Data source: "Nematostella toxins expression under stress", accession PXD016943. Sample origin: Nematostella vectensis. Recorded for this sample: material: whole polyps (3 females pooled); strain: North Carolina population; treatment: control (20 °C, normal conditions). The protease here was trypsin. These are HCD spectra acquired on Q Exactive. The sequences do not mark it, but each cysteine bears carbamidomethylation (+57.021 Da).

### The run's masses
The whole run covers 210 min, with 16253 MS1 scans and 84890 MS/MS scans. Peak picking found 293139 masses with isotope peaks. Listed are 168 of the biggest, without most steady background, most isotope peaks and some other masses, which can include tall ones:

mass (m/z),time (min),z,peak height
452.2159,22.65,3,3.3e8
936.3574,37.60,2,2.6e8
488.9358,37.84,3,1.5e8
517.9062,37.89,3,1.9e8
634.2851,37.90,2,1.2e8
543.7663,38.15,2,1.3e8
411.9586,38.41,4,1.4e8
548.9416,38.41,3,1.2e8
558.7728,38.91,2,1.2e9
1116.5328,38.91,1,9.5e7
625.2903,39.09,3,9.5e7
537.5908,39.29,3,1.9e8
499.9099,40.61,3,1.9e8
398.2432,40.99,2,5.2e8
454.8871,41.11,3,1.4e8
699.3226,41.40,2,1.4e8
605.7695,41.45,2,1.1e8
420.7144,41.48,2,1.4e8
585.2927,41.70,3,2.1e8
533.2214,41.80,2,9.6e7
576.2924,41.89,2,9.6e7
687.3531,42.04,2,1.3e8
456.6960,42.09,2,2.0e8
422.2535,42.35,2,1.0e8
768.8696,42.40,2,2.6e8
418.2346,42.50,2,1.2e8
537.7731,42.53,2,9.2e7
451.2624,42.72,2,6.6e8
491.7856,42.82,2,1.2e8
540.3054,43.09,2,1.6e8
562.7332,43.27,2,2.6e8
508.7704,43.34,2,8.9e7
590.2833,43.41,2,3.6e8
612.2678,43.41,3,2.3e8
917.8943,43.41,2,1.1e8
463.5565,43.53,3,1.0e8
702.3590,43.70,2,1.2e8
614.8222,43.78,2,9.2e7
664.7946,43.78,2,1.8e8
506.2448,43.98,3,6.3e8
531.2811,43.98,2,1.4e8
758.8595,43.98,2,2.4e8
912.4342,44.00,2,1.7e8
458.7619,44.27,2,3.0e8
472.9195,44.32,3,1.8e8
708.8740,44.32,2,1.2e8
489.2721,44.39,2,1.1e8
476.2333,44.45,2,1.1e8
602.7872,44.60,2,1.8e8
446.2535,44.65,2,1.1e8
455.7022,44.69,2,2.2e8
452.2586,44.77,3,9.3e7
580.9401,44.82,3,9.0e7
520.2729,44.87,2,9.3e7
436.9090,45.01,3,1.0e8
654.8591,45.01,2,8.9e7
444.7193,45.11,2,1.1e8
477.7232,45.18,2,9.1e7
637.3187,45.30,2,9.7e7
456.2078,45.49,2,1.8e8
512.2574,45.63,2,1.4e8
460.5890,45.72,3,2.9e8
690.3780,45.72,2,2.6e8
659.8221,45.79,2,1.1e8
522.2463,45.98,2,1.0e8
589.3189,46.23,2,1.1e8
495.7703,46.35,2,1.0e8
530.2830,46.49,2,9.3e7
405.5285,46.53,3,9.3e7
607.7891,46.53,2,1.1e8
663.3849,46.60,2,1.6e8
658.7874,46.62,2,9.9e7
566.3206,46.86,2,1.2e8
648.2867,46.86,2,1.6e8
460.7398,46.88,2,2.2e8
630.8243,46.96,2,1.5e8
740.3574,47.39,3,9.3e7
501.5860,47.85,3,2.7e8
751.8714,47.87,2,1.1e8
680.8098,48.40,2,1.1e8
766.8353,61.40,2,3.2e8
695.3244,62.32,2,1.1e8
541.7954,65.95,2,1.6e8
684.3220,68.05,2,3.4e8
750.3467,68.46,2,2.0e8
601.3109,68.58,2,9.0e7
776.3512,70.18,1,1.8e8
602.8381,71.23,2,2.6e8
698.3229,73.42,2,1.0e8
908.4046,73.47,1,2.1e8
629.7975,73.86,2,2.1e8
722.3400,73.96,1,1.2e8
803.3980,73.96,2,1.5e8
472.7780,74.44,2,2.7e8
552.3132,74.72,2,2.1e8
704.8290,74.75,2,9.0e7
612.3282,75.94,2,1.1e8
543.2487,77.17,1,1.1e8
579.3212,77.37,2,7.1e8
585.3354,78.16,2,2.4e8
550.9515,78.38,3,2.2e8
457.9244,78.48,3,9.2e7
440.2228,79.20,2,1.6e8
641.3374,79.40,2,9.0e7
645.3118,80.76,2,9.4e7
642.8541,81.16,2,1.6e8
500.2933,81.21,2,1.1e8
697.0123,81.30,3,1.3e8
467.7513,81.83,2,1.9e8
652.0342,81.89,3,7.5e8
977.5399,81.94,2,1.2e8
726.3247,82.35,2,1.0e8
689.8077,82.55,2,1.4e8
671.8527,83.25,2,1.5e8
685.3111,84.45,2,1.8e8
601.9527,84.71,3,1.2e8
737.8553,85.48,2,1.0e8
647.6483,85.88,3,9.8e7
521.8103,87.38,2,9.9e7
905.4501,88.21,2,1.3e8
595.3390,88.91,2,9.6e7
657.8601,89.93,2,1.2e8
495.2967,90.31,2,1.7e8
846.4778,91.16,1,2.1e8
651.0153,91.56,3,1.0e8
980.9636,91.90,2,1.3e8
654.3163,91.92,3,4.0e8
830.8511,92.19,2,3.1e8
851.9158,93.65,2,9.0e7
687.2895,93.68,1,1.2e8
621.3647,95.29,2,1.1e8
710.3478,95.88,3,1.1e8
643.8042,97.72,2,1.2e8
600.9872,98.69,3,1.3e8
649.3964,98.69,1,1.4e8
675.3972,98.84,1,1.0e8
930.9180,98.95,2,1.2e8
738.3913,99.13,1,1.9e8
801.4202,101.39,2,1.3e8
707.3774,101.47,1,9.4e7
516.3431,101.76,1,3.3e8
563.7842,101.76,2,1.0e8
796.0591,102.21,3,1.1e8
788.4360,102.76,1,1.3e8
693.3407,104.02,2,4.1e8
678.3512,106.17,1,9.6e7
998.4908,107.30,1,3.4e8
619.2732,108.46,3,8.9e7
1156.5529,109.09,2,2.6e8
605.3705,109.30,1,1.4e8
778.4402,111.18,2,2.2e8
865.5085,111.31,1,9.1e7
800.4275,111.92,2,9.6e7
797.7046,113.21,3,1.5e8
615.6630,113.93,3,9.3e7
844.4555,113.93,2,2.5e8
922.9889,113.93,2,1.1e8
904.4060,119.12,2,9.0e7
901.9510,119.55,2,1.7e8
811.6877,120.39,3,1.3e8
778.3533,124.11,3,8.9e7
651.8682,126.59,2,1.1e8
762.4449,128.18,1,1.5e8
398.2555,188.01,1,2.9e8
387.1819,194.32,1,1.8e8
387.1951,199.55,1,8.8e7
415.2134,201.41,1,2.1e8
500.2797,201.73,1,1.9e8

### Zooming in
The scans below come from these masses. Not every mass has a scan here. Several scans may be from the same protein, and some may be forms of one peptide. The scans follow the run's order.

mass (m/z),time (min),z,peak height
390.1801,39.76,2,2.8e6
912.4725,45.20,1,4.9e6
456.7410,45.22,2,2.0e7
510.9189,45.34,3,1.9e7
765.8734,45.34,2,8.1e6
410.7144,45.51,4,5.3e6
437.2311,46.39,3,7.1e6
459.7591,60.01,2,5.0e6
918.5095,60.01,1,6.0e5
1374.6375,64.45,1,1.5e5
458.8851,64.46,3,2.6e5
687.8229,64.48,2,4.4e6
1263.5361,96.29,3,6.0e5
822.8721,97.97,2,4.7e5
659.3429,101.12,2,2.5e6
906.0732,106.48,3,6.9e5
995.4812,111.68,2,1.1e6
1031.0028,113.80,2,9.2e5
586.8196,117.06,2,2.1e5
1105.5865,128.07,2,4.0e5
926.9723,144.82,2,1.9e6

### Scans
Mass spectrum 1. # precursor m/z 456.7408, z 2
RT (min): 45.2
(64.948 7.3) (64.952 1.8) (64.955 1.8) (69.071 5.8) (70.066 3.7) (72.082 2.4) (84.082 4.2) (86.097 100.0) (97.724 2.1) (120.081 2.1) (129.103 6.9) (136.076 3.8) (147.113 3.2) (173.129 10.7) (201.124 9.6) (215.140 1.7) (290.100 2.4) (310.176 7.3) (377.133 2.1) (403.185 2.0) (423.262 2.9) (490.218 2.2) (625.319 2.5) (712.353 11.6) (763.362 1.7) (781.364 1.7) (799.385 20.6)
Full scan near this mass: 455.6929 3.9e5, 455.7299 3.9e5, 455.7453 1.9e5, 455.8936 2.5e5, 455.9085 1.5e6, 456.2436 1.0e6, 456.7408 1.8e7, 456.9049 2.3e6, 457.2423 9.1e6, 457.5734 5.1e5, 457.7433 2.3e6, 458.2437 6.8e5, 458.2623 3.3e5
Match: ISSSDLYK
How sure: secure
Ion assignments: imm(K-NH3) at 84.082; imm(L/I) at 86.097; y1-H2O at 129.103; imm(Y) at 136.076; y1 at 147.113; a2 at 173.129; b2 at 201.124; internal-SSD at 290.100; y2 at 310.176; internal-SSSD at 377.133; internal-SSDL at 403.185; y3 at 423.262; b5 at 490.218; y5 at 625.319; y6 at 712.353; y7 at 799.385

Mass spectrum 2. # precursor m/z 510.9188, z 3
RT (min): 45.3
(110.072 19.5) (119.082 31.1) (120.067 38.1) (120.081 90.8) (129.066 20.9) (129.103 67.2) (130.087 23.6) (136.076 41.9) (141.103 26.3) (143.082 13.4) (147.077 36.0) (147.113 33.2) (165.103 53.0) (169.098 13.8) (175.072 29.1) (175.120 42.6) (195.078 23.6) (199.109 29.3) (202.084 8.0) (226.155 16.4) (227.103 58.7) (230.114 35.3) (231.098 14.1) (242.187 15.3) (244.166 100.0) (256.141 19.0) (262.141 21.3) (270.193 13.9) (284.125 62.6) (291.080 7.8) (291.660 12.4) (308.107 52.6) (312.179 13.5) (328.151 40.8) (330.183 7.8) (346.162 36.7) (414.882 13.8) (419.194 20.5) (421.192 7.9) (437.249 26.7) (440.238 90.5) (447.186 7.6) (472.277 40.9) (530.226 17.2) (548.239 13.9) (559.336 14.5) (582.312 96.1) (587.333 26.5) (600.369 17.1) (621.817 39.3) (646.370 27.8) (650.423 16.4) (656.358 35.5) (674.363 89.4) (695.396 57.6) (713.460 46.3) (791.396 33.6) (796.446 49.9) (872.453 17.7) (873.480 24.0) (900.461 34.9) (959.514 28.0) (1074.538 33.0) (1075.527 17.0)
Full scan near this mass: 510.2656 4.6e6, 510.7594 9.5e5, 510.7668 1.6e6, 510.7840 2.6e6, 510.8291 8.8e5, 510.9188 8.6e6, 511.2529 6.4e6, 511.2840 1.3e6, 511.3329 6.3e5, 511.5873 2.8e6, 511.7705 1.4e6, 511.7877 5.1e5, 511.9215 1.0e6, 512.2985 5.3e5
Match: SSNPADYTLAAGAHR
How sure: secure
Ion assignments: imm(H) at 110.072; imm(Y) at 136.076; a2 at 147.077; b2 at 175.072; y1 at 175.120; y5++ at 256.141; internal-PAD at 284.125; y6++ at 291.660; y2 at 312.179; y12+++ at 414.882; y4 at 440.238; internal-PADY at 447.186; internal-PADYT at 548.239; y6 at 582.312; y12++ at 621.817; y7 at 695.396; y8 at 796.446; y9 at 959.514; y10 at 1074.538

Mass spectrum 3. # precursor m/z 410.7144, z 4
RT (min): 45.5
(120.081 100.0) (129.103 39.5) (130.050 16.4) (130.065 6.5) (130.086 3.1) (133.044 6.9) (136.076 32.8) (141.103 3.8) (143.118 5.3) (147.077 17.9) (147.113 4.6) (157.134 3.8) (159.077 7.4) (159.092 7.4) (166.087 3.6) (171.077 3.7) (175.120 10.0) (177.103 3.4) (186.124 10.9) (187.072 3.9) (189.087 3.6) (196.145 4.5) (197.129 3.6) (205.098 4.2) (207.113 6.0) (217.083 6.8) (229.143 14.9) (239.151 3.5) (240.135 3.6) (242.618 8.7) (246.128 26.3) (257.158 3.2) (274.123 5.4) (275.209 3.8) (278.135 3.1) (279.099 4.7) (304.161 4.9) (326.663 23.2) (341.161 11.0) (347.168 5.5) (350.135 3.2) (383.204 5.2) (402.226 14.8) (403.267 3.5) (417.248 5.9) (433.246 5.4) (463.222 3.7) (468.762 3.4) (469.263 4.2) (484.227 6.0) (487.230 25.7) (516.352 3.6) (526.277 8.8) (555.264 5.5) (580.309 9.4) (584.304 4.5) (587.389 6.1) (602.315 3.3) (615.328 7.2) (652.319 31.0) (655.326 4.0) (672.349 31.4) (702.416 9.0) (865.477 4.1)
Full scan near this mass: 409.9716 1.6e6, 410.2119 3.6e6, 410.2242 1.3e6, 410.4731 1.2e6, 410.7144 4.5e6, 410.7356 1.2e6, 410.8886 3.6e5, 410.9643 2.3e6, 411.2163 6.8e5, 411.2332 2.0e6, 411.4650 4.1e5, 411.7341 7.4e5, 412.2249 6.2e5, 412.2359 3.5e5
Match: SDKIGTICLPAHGDR
How sure: secure
Ion assignments: imm(C(cam)) at 133.044; b3++ at 166.087; y1 at 175.120; y4++ at 242.618; y5++ at 278.135; y6++ at 326.663; y3 at 347.168; y7++ at 383.204; y8++ at 463.222; y4 at 484.227; y5 at 555.264; b6-H2O at 584.304; b6 at 602.315; y6 at 652.319

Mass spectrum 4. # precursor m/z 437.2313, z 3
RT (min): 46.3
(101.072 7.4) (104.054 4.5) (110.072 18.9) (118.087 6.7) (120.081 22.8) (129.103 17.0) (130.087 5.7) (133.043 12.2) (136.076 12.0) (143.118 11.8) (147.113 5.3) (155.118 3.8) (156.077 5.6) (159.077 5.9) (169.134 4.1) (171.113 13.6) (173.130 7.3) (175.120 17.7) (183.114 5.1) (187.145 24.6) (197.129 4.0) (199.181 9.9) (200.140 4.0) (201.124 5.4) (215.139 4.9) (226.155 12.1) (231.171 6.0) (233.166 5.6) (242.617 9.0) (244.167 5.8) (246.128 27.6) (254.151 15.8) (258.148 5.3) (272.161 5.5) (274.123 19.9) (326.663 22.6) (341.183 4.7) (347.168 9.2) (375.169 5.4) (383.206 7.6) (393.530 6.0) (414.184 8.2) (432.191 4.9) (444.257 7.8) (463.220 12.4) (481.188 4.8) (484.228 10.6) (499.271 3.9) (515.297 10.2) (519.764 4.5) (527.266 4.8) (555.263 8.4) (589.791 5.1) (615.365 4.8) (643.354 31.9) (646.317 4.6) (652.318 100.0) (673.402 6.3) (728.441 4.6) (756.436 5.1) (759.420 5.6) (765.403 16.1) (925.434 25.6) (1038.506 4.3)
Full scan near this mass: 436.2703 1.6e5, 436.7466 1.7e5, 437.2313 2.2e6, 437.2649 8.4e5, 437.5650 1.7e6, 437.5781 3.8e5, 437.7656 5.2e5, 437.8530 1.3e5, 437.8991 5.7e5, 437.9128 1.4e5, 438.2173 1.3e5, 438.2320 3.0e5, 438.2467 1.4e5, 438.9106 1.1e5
Compared with scan 3, the neutral mass is about 330.16 Da lighter. Shared peaks include that scan's y3, y4, y4++, y5, y6, y6++, y7++ and y8++. Moved by the same mass: that scan's b6 to 272.161 (b3 here).
Match: IGTICLPAHGDR
How sure: secure
Ion assignments: imm(H) at 110.072; imm(C(cam)) at 133.043; a2 at 143.118; internal-GT at 159.077; b2 at 171.113; y1 at 175.120; internal-TI-CO at 187.145; internal-TI-H2O at 197.129; internal-TI at 215.139; y4++ at 242.617; a3 at 244.167; internal-IC-CO at 246.128; b3-H2O at 254.151; b3 at 272.161; internal-IC at 274.123; y6++ at 326.663; y3 at 347.168; internal-TIC at 375.169; y7++ at 383.206; internal-GTIC at 432.191; y8++ at 463.220; y4 at 484.228; y9++ at 519.764; b5-H2O at 527.266; y5 at 555.263; y11-H2O++ at 589.791; y6 at 652.318; y7 at 765.403; y8 at 925.434

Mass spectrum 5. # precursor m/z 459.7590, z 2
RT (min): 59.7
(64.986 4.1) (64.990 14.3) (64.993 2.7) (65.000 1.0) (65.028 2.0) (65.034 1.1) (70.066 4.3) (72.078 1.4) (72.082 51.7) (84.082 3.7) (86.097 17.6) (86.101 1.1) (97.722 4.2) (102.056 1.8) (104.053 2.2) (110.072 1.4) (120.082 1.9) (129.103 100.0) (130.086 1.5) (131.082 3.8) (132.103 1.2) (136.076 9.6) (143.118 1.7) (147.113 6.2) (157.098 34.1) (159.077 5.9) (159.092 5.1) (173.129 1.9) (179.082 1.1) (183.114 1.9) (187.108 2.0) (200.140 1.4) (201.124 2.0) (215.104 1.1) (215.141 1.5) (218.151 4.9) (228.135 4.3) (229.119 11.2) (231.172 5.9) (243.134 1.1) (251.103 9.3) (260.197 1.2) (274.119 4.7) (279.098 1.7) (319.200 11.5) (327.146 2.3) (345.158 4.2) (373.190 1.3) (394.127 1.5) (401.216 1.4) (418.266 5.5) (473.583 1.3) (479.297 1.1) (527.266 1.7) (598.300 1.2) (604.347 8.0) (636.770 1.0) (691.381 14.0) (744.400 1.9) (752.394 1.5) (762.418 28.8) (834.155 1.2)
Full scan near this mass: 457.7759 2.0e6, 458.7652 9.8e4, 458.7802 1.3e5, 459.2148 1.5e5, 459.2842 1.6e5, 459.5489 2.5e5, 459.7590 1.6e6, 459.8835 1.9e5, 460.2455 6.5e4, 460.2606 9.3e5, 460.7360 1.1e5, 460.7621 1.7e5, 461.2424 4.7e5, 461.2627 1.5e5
Match: GVASWVTAK
How sure: secure
Ion assignments: imm(V) at 72.082; imm(K-NH3) at 84.082; a2 at 129.103; y1-NH3 at 130.086; internal-AS-CO at 131.082; y1 at 147.113; b2 at 157.098; internal-AS at 159.077; imm(W) at 159.092; a3 at 200.140; y2-NH3 at 201.124; y2 at 218.151; b3 at 228.135; internal-SW at 274.119; y3 at 319.200; internal-ASW-H2O at 327.146; internal-ASW at 345.158; internal-SWV at 373.190; y4 at 418.266; y5 at 604.347; y6 at 691.381; y7-H2O at 744.400; y7 at 762.418

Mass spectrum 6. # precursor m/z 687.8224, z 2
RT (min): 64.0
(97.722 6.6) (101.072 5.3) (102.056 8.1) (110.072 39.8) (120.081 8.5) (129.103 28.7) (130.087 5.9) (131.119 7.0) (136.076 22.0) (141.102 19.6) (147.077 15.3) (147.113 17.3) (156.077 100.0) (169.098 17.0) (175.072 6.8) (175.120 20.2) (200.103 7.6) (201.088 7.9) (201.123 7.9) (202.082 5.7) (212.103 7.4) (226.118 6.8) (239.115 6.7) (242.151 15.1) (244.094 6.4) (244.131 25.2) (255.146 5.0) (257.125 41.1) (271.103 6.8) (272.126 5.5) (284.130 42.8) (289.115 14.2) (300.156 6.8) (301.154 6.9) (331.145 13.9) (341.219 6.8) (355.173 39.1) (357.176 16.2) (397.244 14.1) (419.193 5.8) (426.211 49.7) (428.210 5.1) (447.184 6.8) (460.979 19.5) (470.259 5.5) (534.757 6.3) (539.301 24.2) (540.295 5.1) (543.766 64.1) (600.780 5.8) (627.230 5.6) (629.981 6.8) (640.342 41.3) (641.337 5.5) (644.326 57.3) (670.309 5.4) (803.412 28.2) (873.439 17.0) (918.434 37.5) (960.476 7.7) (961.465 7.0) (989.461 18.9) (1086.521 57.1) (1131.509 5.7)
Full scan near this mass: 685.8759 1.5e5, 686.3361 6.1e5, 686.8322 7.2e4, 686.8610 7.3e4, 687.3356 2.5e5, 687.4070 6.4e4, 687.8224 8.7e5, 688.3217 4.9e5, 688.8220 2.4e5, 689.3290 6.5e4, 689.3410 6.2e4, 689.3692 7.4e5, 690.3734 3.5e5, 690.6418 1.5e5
Compared with scan 2, the neutral mass is about 156.10 Da lighter. Recurring here: scan 2's b2. Shifted by that mass: scan 2's y2 to 156.077 (y1 here), y6 to 426.211 (y5 here), y7 to 539.301 (y6 here), y8 to 640.342 (y7 here), y9 to 803.412 (y8 here).
Match: SSNPADYTLAAGAH
How sure: secure
Ion assignments: imm(H) at 110.072; imm(Y) at 136.076; internal-PA-CO at 141.102; a2 at 147.077; y1 at 156.077; internal-PA at 169.098; b2 at 175.072; internal-AAG at 200.103; internal-SN at 202.082; internal-NP at 212.103; b3-H2O at 271.103; b3 at 289.115; y4 at 355.173; y5 at 426.211; y11-H2O++ at 534.757; y6 at 539.301; y11++ at 543.766; y7 at 640.342; y8 at 803.412; y9 at 918.434; y10 at 989.461; y11 at 1086.521; b12-NH3 at 1131.509

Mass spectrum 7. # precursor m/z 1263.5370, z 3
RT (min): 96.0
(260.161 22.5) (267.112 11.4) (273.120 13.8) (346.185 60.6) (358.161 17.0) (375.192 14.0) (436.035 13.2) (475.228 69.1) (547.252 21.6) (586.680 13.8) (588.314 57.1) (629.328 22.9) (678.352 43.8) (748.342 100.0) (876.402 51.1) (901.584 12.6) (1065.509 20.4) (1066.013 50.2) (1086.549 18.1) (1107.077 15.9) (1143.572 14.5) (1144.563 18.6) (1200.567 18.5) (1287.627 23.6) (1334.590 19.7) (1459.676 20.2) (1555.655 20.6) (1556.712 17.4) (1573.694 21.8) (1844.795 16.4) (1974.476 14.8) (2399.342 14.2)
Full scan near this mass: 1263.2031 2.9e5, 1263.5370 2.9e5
Match: TNGYSVDEHSMICAGGAGSSACNGDSGGPLQCLENGR with an M+3 precursor
How sure: favoured
Alternatives: TNGYSVDEHSMICAGGAGSSACN(deam)GDSGGPLQCLENGR with an M+2 precursor - outside chance
The 1 Da shift has two readings: isotope or deamidation.
Ion assignments (first sequence): internal-EH at 267.112; b3 at 273.120; y3 at 346.185; y4 at 475.228; y5 at 588.314; y6 at 748.342; y7 at 876.402; y9 at 1086.549; y10 at 1143.572; y11 at 1200.567; y12 at 1287.627; b12 at 1334.590; y14 at 1459.676; y15 at 1573.694

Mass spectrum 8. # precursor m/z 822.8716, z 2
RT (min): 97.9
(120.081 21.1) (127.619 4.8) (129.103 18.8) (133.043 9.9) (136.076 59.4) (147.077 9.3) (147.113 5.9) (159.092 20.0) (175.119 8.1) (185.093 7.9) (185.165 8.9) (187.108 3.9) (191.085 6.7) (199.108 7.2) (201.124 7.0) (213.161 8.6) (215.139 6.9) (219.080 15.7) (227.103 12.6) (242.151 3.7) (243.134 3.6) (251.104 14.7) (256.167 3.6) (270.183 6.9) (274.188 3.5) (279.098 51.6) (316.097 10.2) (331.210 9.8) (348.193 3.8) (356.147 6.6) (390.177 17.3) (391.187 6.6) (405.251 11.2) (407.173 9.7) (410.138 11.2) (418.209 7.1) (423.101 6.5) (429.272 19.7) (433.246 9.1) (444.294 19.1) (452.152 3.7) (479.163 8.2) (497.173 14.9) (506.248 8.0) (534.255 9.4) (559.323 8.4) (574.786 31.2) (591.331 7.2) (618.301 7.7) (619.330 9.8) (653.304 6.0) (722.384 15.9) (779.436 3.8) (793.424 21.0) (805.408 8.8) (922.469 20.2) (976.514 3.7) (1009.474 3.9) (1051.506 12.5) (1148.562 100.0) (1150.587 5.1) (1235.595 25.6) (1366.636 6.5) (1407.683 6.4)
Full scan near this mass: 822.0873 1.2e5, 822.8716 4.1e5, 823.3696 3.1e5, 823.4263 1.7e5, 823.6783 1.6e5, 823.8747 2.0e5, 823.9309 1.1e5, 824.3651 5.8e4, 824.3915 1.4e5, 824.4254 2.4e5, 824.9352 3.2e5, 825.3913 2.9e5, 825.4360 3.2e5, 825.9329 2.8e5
Match: YDMSPEEAYDLGVR
How sure: secure
Ion assignments: imm(Y) at 136.076; y1 at 175.119; internal-SP at 185.093; internal-MS-CO at 191.085; internal-PE-CO at 199.108; internal-MS at 219.080; internal-PE at 227.103; a2 at 251.104; internal-LGV at 270.183; y2 at 274.188; b2 at 279.098; y3 at 331.210; internal-PEE at 356.147; b3 at 410.138; y4 at 444.294; b4-H2O at 479.163; b4 at 497.173; y5 at 559.323; y10++ at 574.786; y11++ at 618.301; y6 at 722.384; y7 at 793.424; y8 at 922.469; y9 at 1051.506; y10 at 1148.562; y11 at 1235.595; y12 at 1366.636

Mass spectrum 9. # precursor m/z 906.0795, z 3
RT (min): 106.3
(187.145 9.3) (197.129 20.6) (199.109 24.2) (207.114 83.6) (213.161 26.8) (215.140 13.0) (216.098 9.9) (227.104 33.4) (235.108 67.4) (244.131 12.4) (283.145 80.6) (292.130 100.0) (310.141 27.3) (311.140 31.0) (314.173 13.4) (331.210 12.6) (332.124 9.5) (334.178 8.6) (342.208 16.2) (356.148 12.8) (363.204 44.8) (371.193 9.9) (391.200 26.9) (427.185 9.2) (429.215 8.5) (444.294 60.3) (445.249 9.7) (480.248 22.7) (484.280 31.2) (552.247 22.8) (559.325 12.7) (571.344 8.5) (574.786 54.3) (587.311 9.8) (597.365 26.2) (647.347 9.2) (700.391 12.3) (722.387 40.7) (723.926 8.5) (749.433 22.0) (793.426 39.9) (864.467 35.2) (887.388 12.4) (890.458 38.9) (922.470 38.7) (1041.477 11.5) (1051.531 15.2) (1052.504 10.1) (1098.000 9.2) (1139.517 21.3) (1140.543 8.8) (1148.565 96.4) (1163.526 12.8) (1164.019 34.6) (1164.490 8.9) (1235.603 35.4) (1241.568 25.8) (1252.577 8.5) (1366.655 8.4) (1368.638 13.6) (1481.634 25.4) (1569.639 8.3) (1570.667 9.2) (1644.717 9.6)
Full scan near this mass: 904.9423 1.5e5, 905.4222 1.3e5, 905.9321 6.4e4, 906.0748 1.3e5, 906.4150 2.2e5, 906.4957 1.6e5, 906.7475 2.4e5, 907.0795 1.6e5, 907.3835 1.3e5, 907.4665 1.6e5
Compared with scan 8, this peptide measures about 1071.49 Da heavier. Recurring here: scan 8's y5, y6, y7, y8, y10, y10++, y11 and y12. Moved by the same mass: scan 8's b3 to 1481.634 (b13 here).
Match: AYGVMDSGYKYDMSPEEAYDLGVR
How sure: secure
Ion assignments: internal-PE-CO at 199.109; a2 at 207.114; internal-PE at 227.104; b2 at 235.108; b3 at 292.130; y3 at 331.210; internal-PEE at 356.148; a4 at 363.204; b4 at 391.200; internal-PEEA at 427.185; y4 at 444.294; y5 at 559.325; y10++ at 574.786; y6 at 722.387; y7 at 793.426; y8 at 922.470; y9 at 1051.531; y19++ at 1098.000; y10 at 1148.565; y20++ at 1163.526; y20++ 13C at 1164.019; y11 at 1235.603; y22++ at 1241.568; y12 at 1366.655; b13 at 1481.634; y14 at 1644.717

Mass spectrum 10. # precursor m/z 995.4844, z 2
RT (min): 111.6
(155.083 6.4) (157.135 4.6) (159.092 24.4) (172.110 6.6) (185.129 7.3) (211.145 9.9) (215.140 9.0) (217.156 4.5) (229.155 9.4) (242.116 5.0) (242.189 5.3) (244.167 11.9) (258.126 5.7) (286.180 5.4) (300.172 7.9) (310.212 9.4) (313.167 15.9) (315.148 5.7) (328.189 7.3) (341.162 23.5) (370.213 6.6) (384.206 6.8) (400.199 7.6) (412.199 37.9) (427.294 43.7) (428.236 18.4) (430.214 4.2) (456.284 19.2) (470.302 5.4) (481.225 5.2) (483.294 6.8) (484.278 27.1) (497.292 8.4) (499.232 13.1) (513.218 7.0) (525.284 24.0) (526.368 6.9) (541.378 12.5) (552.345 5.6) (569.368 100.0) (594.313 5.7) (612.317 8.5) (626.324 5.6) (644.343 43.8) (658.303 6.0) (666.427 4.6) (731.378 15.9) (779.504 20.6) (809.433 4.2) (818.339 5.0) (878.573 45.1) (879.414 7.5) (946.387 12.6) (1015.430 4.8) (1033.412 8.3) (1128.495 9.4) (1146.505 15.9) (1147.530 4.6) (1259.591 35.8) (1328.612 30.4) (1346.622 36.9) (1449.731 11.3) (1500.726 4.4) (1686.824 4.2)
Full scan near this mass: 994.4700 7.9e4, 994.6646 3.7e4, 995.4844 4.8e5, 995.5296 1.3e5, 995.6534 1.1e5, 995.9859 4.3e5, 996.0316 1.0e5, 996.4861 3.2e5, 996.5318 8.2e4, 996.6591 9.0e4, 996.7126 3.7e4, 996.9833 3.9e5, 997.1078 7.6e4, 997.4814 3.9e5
Match: VYGSHNCGASLLSPGWALT
How sure: probable
Ion assignments: imm(W) at 159.092; y2-H2O at 215.140; internal-SPG at 242.116; y3-H2O at 286.180; internal-GWA at 315.148; internal-PGW at 341.162; internal-PGWA at 412.199; internal-PGWAL at 525.284; y6-H2O at 626.324; y6 at 644.343; b6 at 658.303; y7 at 731.378; b7 at 818.339; b17++ at 879.414; b9 at 946.387; b10 at 1033.412; b11-H2O at 1128.495; b11 at 1146.505; b12 at 1259.591; b13-H2O at 1328.612; b13 at 1346.622

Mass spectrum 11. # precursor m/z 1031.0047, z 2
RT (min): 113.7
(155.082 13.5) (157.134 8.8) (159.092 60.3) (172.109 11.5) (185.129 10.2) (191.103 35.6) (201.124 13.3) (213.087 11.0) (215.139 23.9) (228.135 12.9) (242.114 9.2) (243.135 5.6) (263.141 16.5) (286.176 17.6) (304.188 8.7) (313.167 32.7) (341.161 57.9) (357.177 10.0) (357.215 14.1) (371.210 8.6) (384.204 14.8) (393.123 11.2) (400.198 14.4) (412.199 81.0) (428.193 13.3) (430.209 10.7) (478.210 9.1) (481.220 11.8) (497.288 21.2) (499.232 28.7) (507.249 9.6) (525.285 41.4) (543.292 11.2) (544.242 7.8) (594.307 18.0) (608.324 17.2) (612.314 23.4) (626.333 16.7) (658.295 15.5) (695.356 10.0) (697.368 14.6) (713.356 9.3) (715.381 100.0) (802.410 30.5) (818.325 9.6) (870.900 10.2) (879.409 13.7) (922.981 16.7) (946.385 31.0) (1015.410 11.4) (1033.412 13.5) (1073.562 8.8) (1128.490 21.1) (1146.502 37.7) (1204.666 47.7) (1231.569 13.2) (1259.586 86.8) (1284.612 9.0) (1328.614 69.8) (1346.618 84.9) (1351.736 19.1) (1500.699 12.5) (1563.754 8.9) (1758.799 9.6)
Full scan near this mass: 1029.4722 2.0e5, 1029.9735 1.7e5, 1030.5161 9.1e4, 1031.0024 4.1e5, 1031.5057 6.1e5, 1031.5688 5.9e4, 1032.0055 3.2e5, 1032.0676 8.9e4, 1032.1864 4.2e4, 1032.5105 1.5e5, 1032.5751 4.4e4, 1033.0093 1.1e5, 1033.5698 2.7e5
Against scan 10, the neutral mass is about 71.04 Da heavier. Shared peaks include scan 10's b6, b7, b9, b10, b11, b12, b13 and b17++. Shifted by that mass: that scan's y6 to 715.381 (y7 here), y7 to 802.410 (y8 here).
Match: VYGSHNCGASLLSPGWALTA
How sure: secure
Ion assignments: internal-PG at 155.082; internal-AL-CO at 157.134; imm(W) at 159.092; internal-AL at 185.129; y2 at 191.103; internal-SL at 201.124; internal-LT at 215.139; internal-SPG at 242.114; b2 at 263.141; y3-H2O at 286.176; y3 at 304.188; internal-PGW at 341.161; y4-H2O at 357.215; internal-WAL at 371.210; internal-PGWA at 412.199; internal-SPGW at 428.193; internal-PGWAL at 525.285; y5-H2O at 543.292; internal-PGWALT at 626.333; b6 at 658.295; y7-H2O at 697.368; y7 at 715.381; y8 at 802.410; b7 at 818.325; b17-NH3++ at 870.900; b17++ at 879.409; b9 at 946.385; b10-H2O at 1015.410; b10 at 1033.412; b11-H2O at 1128.490; b11 at 1146.502; b12 at 1259.586; b13-H2O at 1328.614; b13 at 1346.618; b15 at 1500.699

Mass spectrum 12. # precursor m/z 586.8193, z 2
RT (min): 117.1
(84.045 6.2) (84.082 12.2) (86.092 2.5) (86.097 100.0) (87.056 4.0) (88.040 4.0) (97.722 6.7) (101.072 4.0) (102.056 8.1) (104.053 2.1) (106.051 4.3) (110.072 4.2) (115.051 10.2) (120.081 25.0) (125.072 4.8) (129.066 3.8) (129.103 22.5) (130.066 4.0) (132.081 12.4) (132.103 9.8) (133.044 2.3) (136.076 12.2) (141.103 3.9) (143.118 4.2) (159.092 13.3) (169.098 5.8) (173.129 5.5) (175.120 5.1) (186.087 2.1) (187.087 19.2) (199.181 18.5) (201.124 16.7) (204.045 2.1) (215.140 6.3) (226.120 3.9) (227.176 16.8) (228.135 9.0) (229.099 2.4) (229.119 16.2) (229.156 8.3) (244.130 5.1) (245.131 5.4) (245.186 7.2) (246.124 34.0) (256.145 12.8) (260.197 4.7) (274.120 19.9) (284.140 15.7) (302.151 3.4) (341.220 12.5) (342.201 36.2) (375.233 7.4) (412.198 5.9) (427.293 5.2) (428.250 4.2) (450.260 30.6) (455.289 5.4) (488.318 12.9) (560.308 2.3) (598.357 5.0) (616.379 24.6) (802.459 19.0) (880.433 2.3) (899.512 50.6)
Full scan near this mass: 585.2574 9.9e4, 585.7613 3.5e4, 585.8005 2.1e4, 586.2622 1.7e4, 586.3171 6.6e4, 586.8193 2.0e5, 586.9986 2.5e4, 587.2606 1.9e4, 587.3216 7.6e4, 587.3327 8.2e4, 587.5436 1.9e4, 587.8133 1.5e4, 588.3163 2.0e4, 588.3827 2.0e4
Match: SWPWQISLR
How sure: favoured
Alternatives: SWPWQLSLR - outside chance
Mass alone cannot separate the I and L versions.
Ion assignments (first sequence): imm(Q-NH3) at 84.045; imm(L/I) at 86.097; imm(Q) at 101.072; imm(W) at 159.092; internal-IS-CO at 173.129; y1 at 175.120; internal-IS at 201.124; a2 at 246.124; internal-WP-CO at 256.145; b2 at 274.120; internal-WP at 284.140; y3 at 375.233; internal-PWQ at 412.198; y7++ at 450.260; y4 at 488.318; y5 at 616.379; y6 at 802.459; y7 at 899.512

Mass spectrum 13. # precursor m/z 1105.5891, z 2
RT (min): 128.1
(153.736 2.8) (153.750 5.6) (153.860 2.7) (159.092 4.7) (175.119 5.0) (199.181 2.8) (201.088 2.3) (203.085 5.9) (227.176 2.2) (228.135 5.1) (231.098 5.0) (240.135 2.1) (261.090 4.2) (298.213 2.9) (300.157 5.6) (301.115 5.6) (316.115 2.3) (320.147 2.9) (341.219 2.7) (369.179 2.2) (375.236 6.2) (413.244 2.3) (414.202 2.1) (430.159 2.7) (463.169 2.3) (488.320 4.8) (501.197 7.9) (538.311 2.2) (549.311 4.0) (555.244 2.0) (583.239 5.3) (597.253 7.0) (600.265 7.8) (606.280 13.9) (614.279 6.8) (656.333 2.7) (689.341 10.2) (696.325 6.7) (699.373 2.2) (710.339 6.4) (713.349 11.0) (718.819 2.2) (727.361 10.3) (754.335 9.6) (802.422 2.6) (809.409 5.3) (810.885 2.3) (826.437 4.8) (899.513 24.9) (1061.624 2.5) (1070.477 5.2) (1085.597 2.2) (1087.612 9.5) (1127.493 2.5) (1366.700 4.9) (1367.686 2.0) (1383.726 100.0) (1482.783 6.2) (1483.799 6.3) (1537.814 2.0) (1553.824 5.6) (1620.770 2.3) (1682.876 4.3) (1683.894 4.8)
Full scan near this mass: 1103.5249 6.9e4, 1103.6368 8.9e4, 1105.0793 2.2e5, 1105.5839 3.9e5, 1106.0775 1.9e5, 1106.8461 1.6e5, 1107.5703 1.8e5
Match: IINGEEAVPNSWPWQLSLR with an M+1 precursor
How sure: secure
Ion assignments: imm(W) at 159.092; y1 at 175.119; a2 at 199.181; internal-EA at 201.088; b2 at 227.176; internal-IN at 228.135; internal-EAV at 300.157; internal-NGE at 301.115; internal-GEE at 316.115; b3 at 341.219; y3 at 375.236; internal-INGE at 414.202; internal-NGEE at 430.159; y4 at 488.320; b6 at 656.333; a7 at 699.373; b7-NH3 at 710.339; b7 at 727.361; b8-NH3 at 809.409; b8 at 826.437; y7 at 899.513; y8 at 1085.597; y11-NH3 at 1366.700; y11 at 1383.726; y12 at 1482.783; y13 at 1553.824; y14 at 1682.876

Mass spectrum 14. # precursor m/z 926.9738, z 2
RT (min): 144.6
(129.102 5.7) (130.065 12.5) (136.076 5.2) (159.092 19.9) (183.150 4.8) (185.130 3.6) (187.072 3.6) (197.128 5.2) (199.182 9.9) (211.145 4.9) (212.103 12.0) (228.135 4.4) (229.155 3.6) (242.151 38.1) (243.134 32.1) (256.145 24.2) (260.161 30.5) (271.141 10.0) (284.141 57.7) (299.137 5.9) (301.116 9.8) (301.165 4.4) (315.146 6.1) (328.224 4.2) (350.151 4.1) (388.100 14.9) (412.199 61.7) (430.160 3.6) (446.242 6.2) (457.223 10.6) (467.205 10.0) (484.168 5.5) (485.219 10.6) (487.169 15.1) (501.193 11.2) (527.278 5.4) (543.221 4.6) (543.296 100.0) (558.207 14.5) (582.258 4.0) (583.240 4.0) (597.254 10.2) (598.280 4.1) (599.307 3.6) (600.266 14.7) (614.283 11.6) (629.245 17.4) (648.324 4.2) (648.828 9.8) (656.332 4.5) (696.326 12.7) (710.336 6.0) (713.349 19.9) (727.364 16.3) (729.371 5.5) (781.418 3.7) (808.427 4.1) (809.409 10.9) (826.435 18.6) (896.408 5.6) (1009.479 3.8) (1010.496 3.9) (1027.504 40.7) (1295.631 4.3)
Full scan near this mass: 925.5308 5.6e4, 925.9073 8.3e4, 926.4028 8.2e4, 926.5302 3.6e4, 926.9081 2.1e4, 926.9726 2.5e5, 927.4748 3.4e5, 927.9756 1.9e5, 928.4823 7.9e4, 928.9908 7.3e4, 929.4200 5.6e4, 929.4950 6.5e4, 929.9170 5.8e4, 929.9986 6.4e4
Match: IINGEEAVPNSWPWQL
How sure: secure
Ion assignments: imm(W) at 159.092; a2 at 199.182; y2-H2O at 242.151; y2-NH3 at 243.134; y2 at 260.161; internal-PNS at 299.137; internal-NGE at 301.116; internal-PWQ at 412.199; internal-NGEE at 430.160; y3 at 446.242; internal-PNSW at 485.219; b5 at 527.278; y4 at 543.296; internal-WPWQ at 598.280; b6 at 656.332; b7-NH3 at 710.336; b7 at 727.364; y5 at 729.371; b8-H2O at 808.427; b8-NH3 at 809.409; b8 at 826.435; y8-H2O at 1009.479; y8 at 1027.504

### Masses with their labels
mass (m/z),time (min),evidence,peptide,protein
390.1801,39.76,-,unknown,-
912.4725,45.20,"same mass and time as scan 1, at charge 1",ISSSDLYK,Peptidase S1 domain-containing protein (A7RMT5)
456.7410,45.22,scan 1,ISSSDLYK,Peptidase S1 domain-containing protein (A7RMT5)
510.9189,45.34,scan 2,SSNPADYTLAAGAHR,Peptidase S1 domain-containing protein (A7RMT5)
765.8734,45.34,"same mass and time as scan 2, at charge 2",SSNPADYTLAAGAHR,Peptidase S1 domain-containing protein (A7RMT5)
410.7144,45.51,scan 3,SDKIGTICLPAHGDR,Peptidase S1 domain-containing protein (A7RMT5)
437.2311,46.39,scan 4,IGTICLPAHGDR,Peptidase S1 domain-containing protein (A7RMT5)
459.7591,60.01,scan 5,GVASWVTAK,Peptidase S1 domain-containing protein (A7RMT5)
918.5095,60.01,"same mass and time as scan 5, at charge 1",GVASWVTAK,Peptidase S1 domain-containing protein (A7RMT5)
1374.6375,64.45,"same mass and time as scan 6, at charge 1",SSNPADYTLAAGAH,Peptidase S1 domain-containing protein (A7RMT5)
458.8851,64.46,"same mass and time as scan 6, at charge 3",SSNPADYTLAAGAH,Peptidase S1 domain-containing protein (A7RMT5)
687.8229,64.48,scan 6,SSNPADYTLAAGAH,Peptidase S1 domain-containing protein (A7RMT5)
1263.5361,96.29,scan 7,TNGYSVDEHSMICAGGAGSSACNGDSGGPLQCLENGR with an M+3 precursor (uncertain),Peptidase S1 domain-containing protein (A7RMT5)
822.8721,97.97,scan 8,YDMSPEEAYDLGVR,Proteasome subunit beta (A7SQV3)
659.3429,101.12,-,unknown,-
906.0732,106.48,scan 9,AYGVMDSGYKYDMSPEEAYDLGVR,Proteasome subunit beta (A7SQV3)
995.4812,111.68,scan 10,VYGSHNCGASLLSPGWALT,Peptidase S1 domain-containing protein (A7RMT5)
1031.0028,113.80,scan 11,VYGSHNCGASLLSPGWALTA,Peptidase S1 domain-containing protein (A7RMT5)
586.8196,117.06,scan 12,SWPWQISLR (I or L uncertain),Peptidase S1 domain-containing protein (A7RMT5)
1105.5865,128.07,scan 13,IINGEEAVPNSWPWQLSLR with an M+1 precursor,Peptidase S1 domain-containing protein (A7RMT5)
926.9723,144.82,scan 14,IINGEEAVPNSWPWQL,Peptidase S1 domain-containing protein (A7RMT5)

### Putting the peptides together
- Scans 1, 2, 3, 4, 5, 6, 7, 10, 11, 12, 13 and 14: 12 peptides of Peptidase S1 domain-containing protein (NEMVEDRAFT_v1g199428, A7RMT5). These scans cover residues 31-69, 76-90, 132-146, 161-168, 189-225 and 230-238 of its 285 residues.
- Scans 8 and 9: 2 peptides of Proteasome subunit beta (NEMVEDRAFT_v1g173323, A7SQV3). These scans cover residues 209-232 of its 279 residues.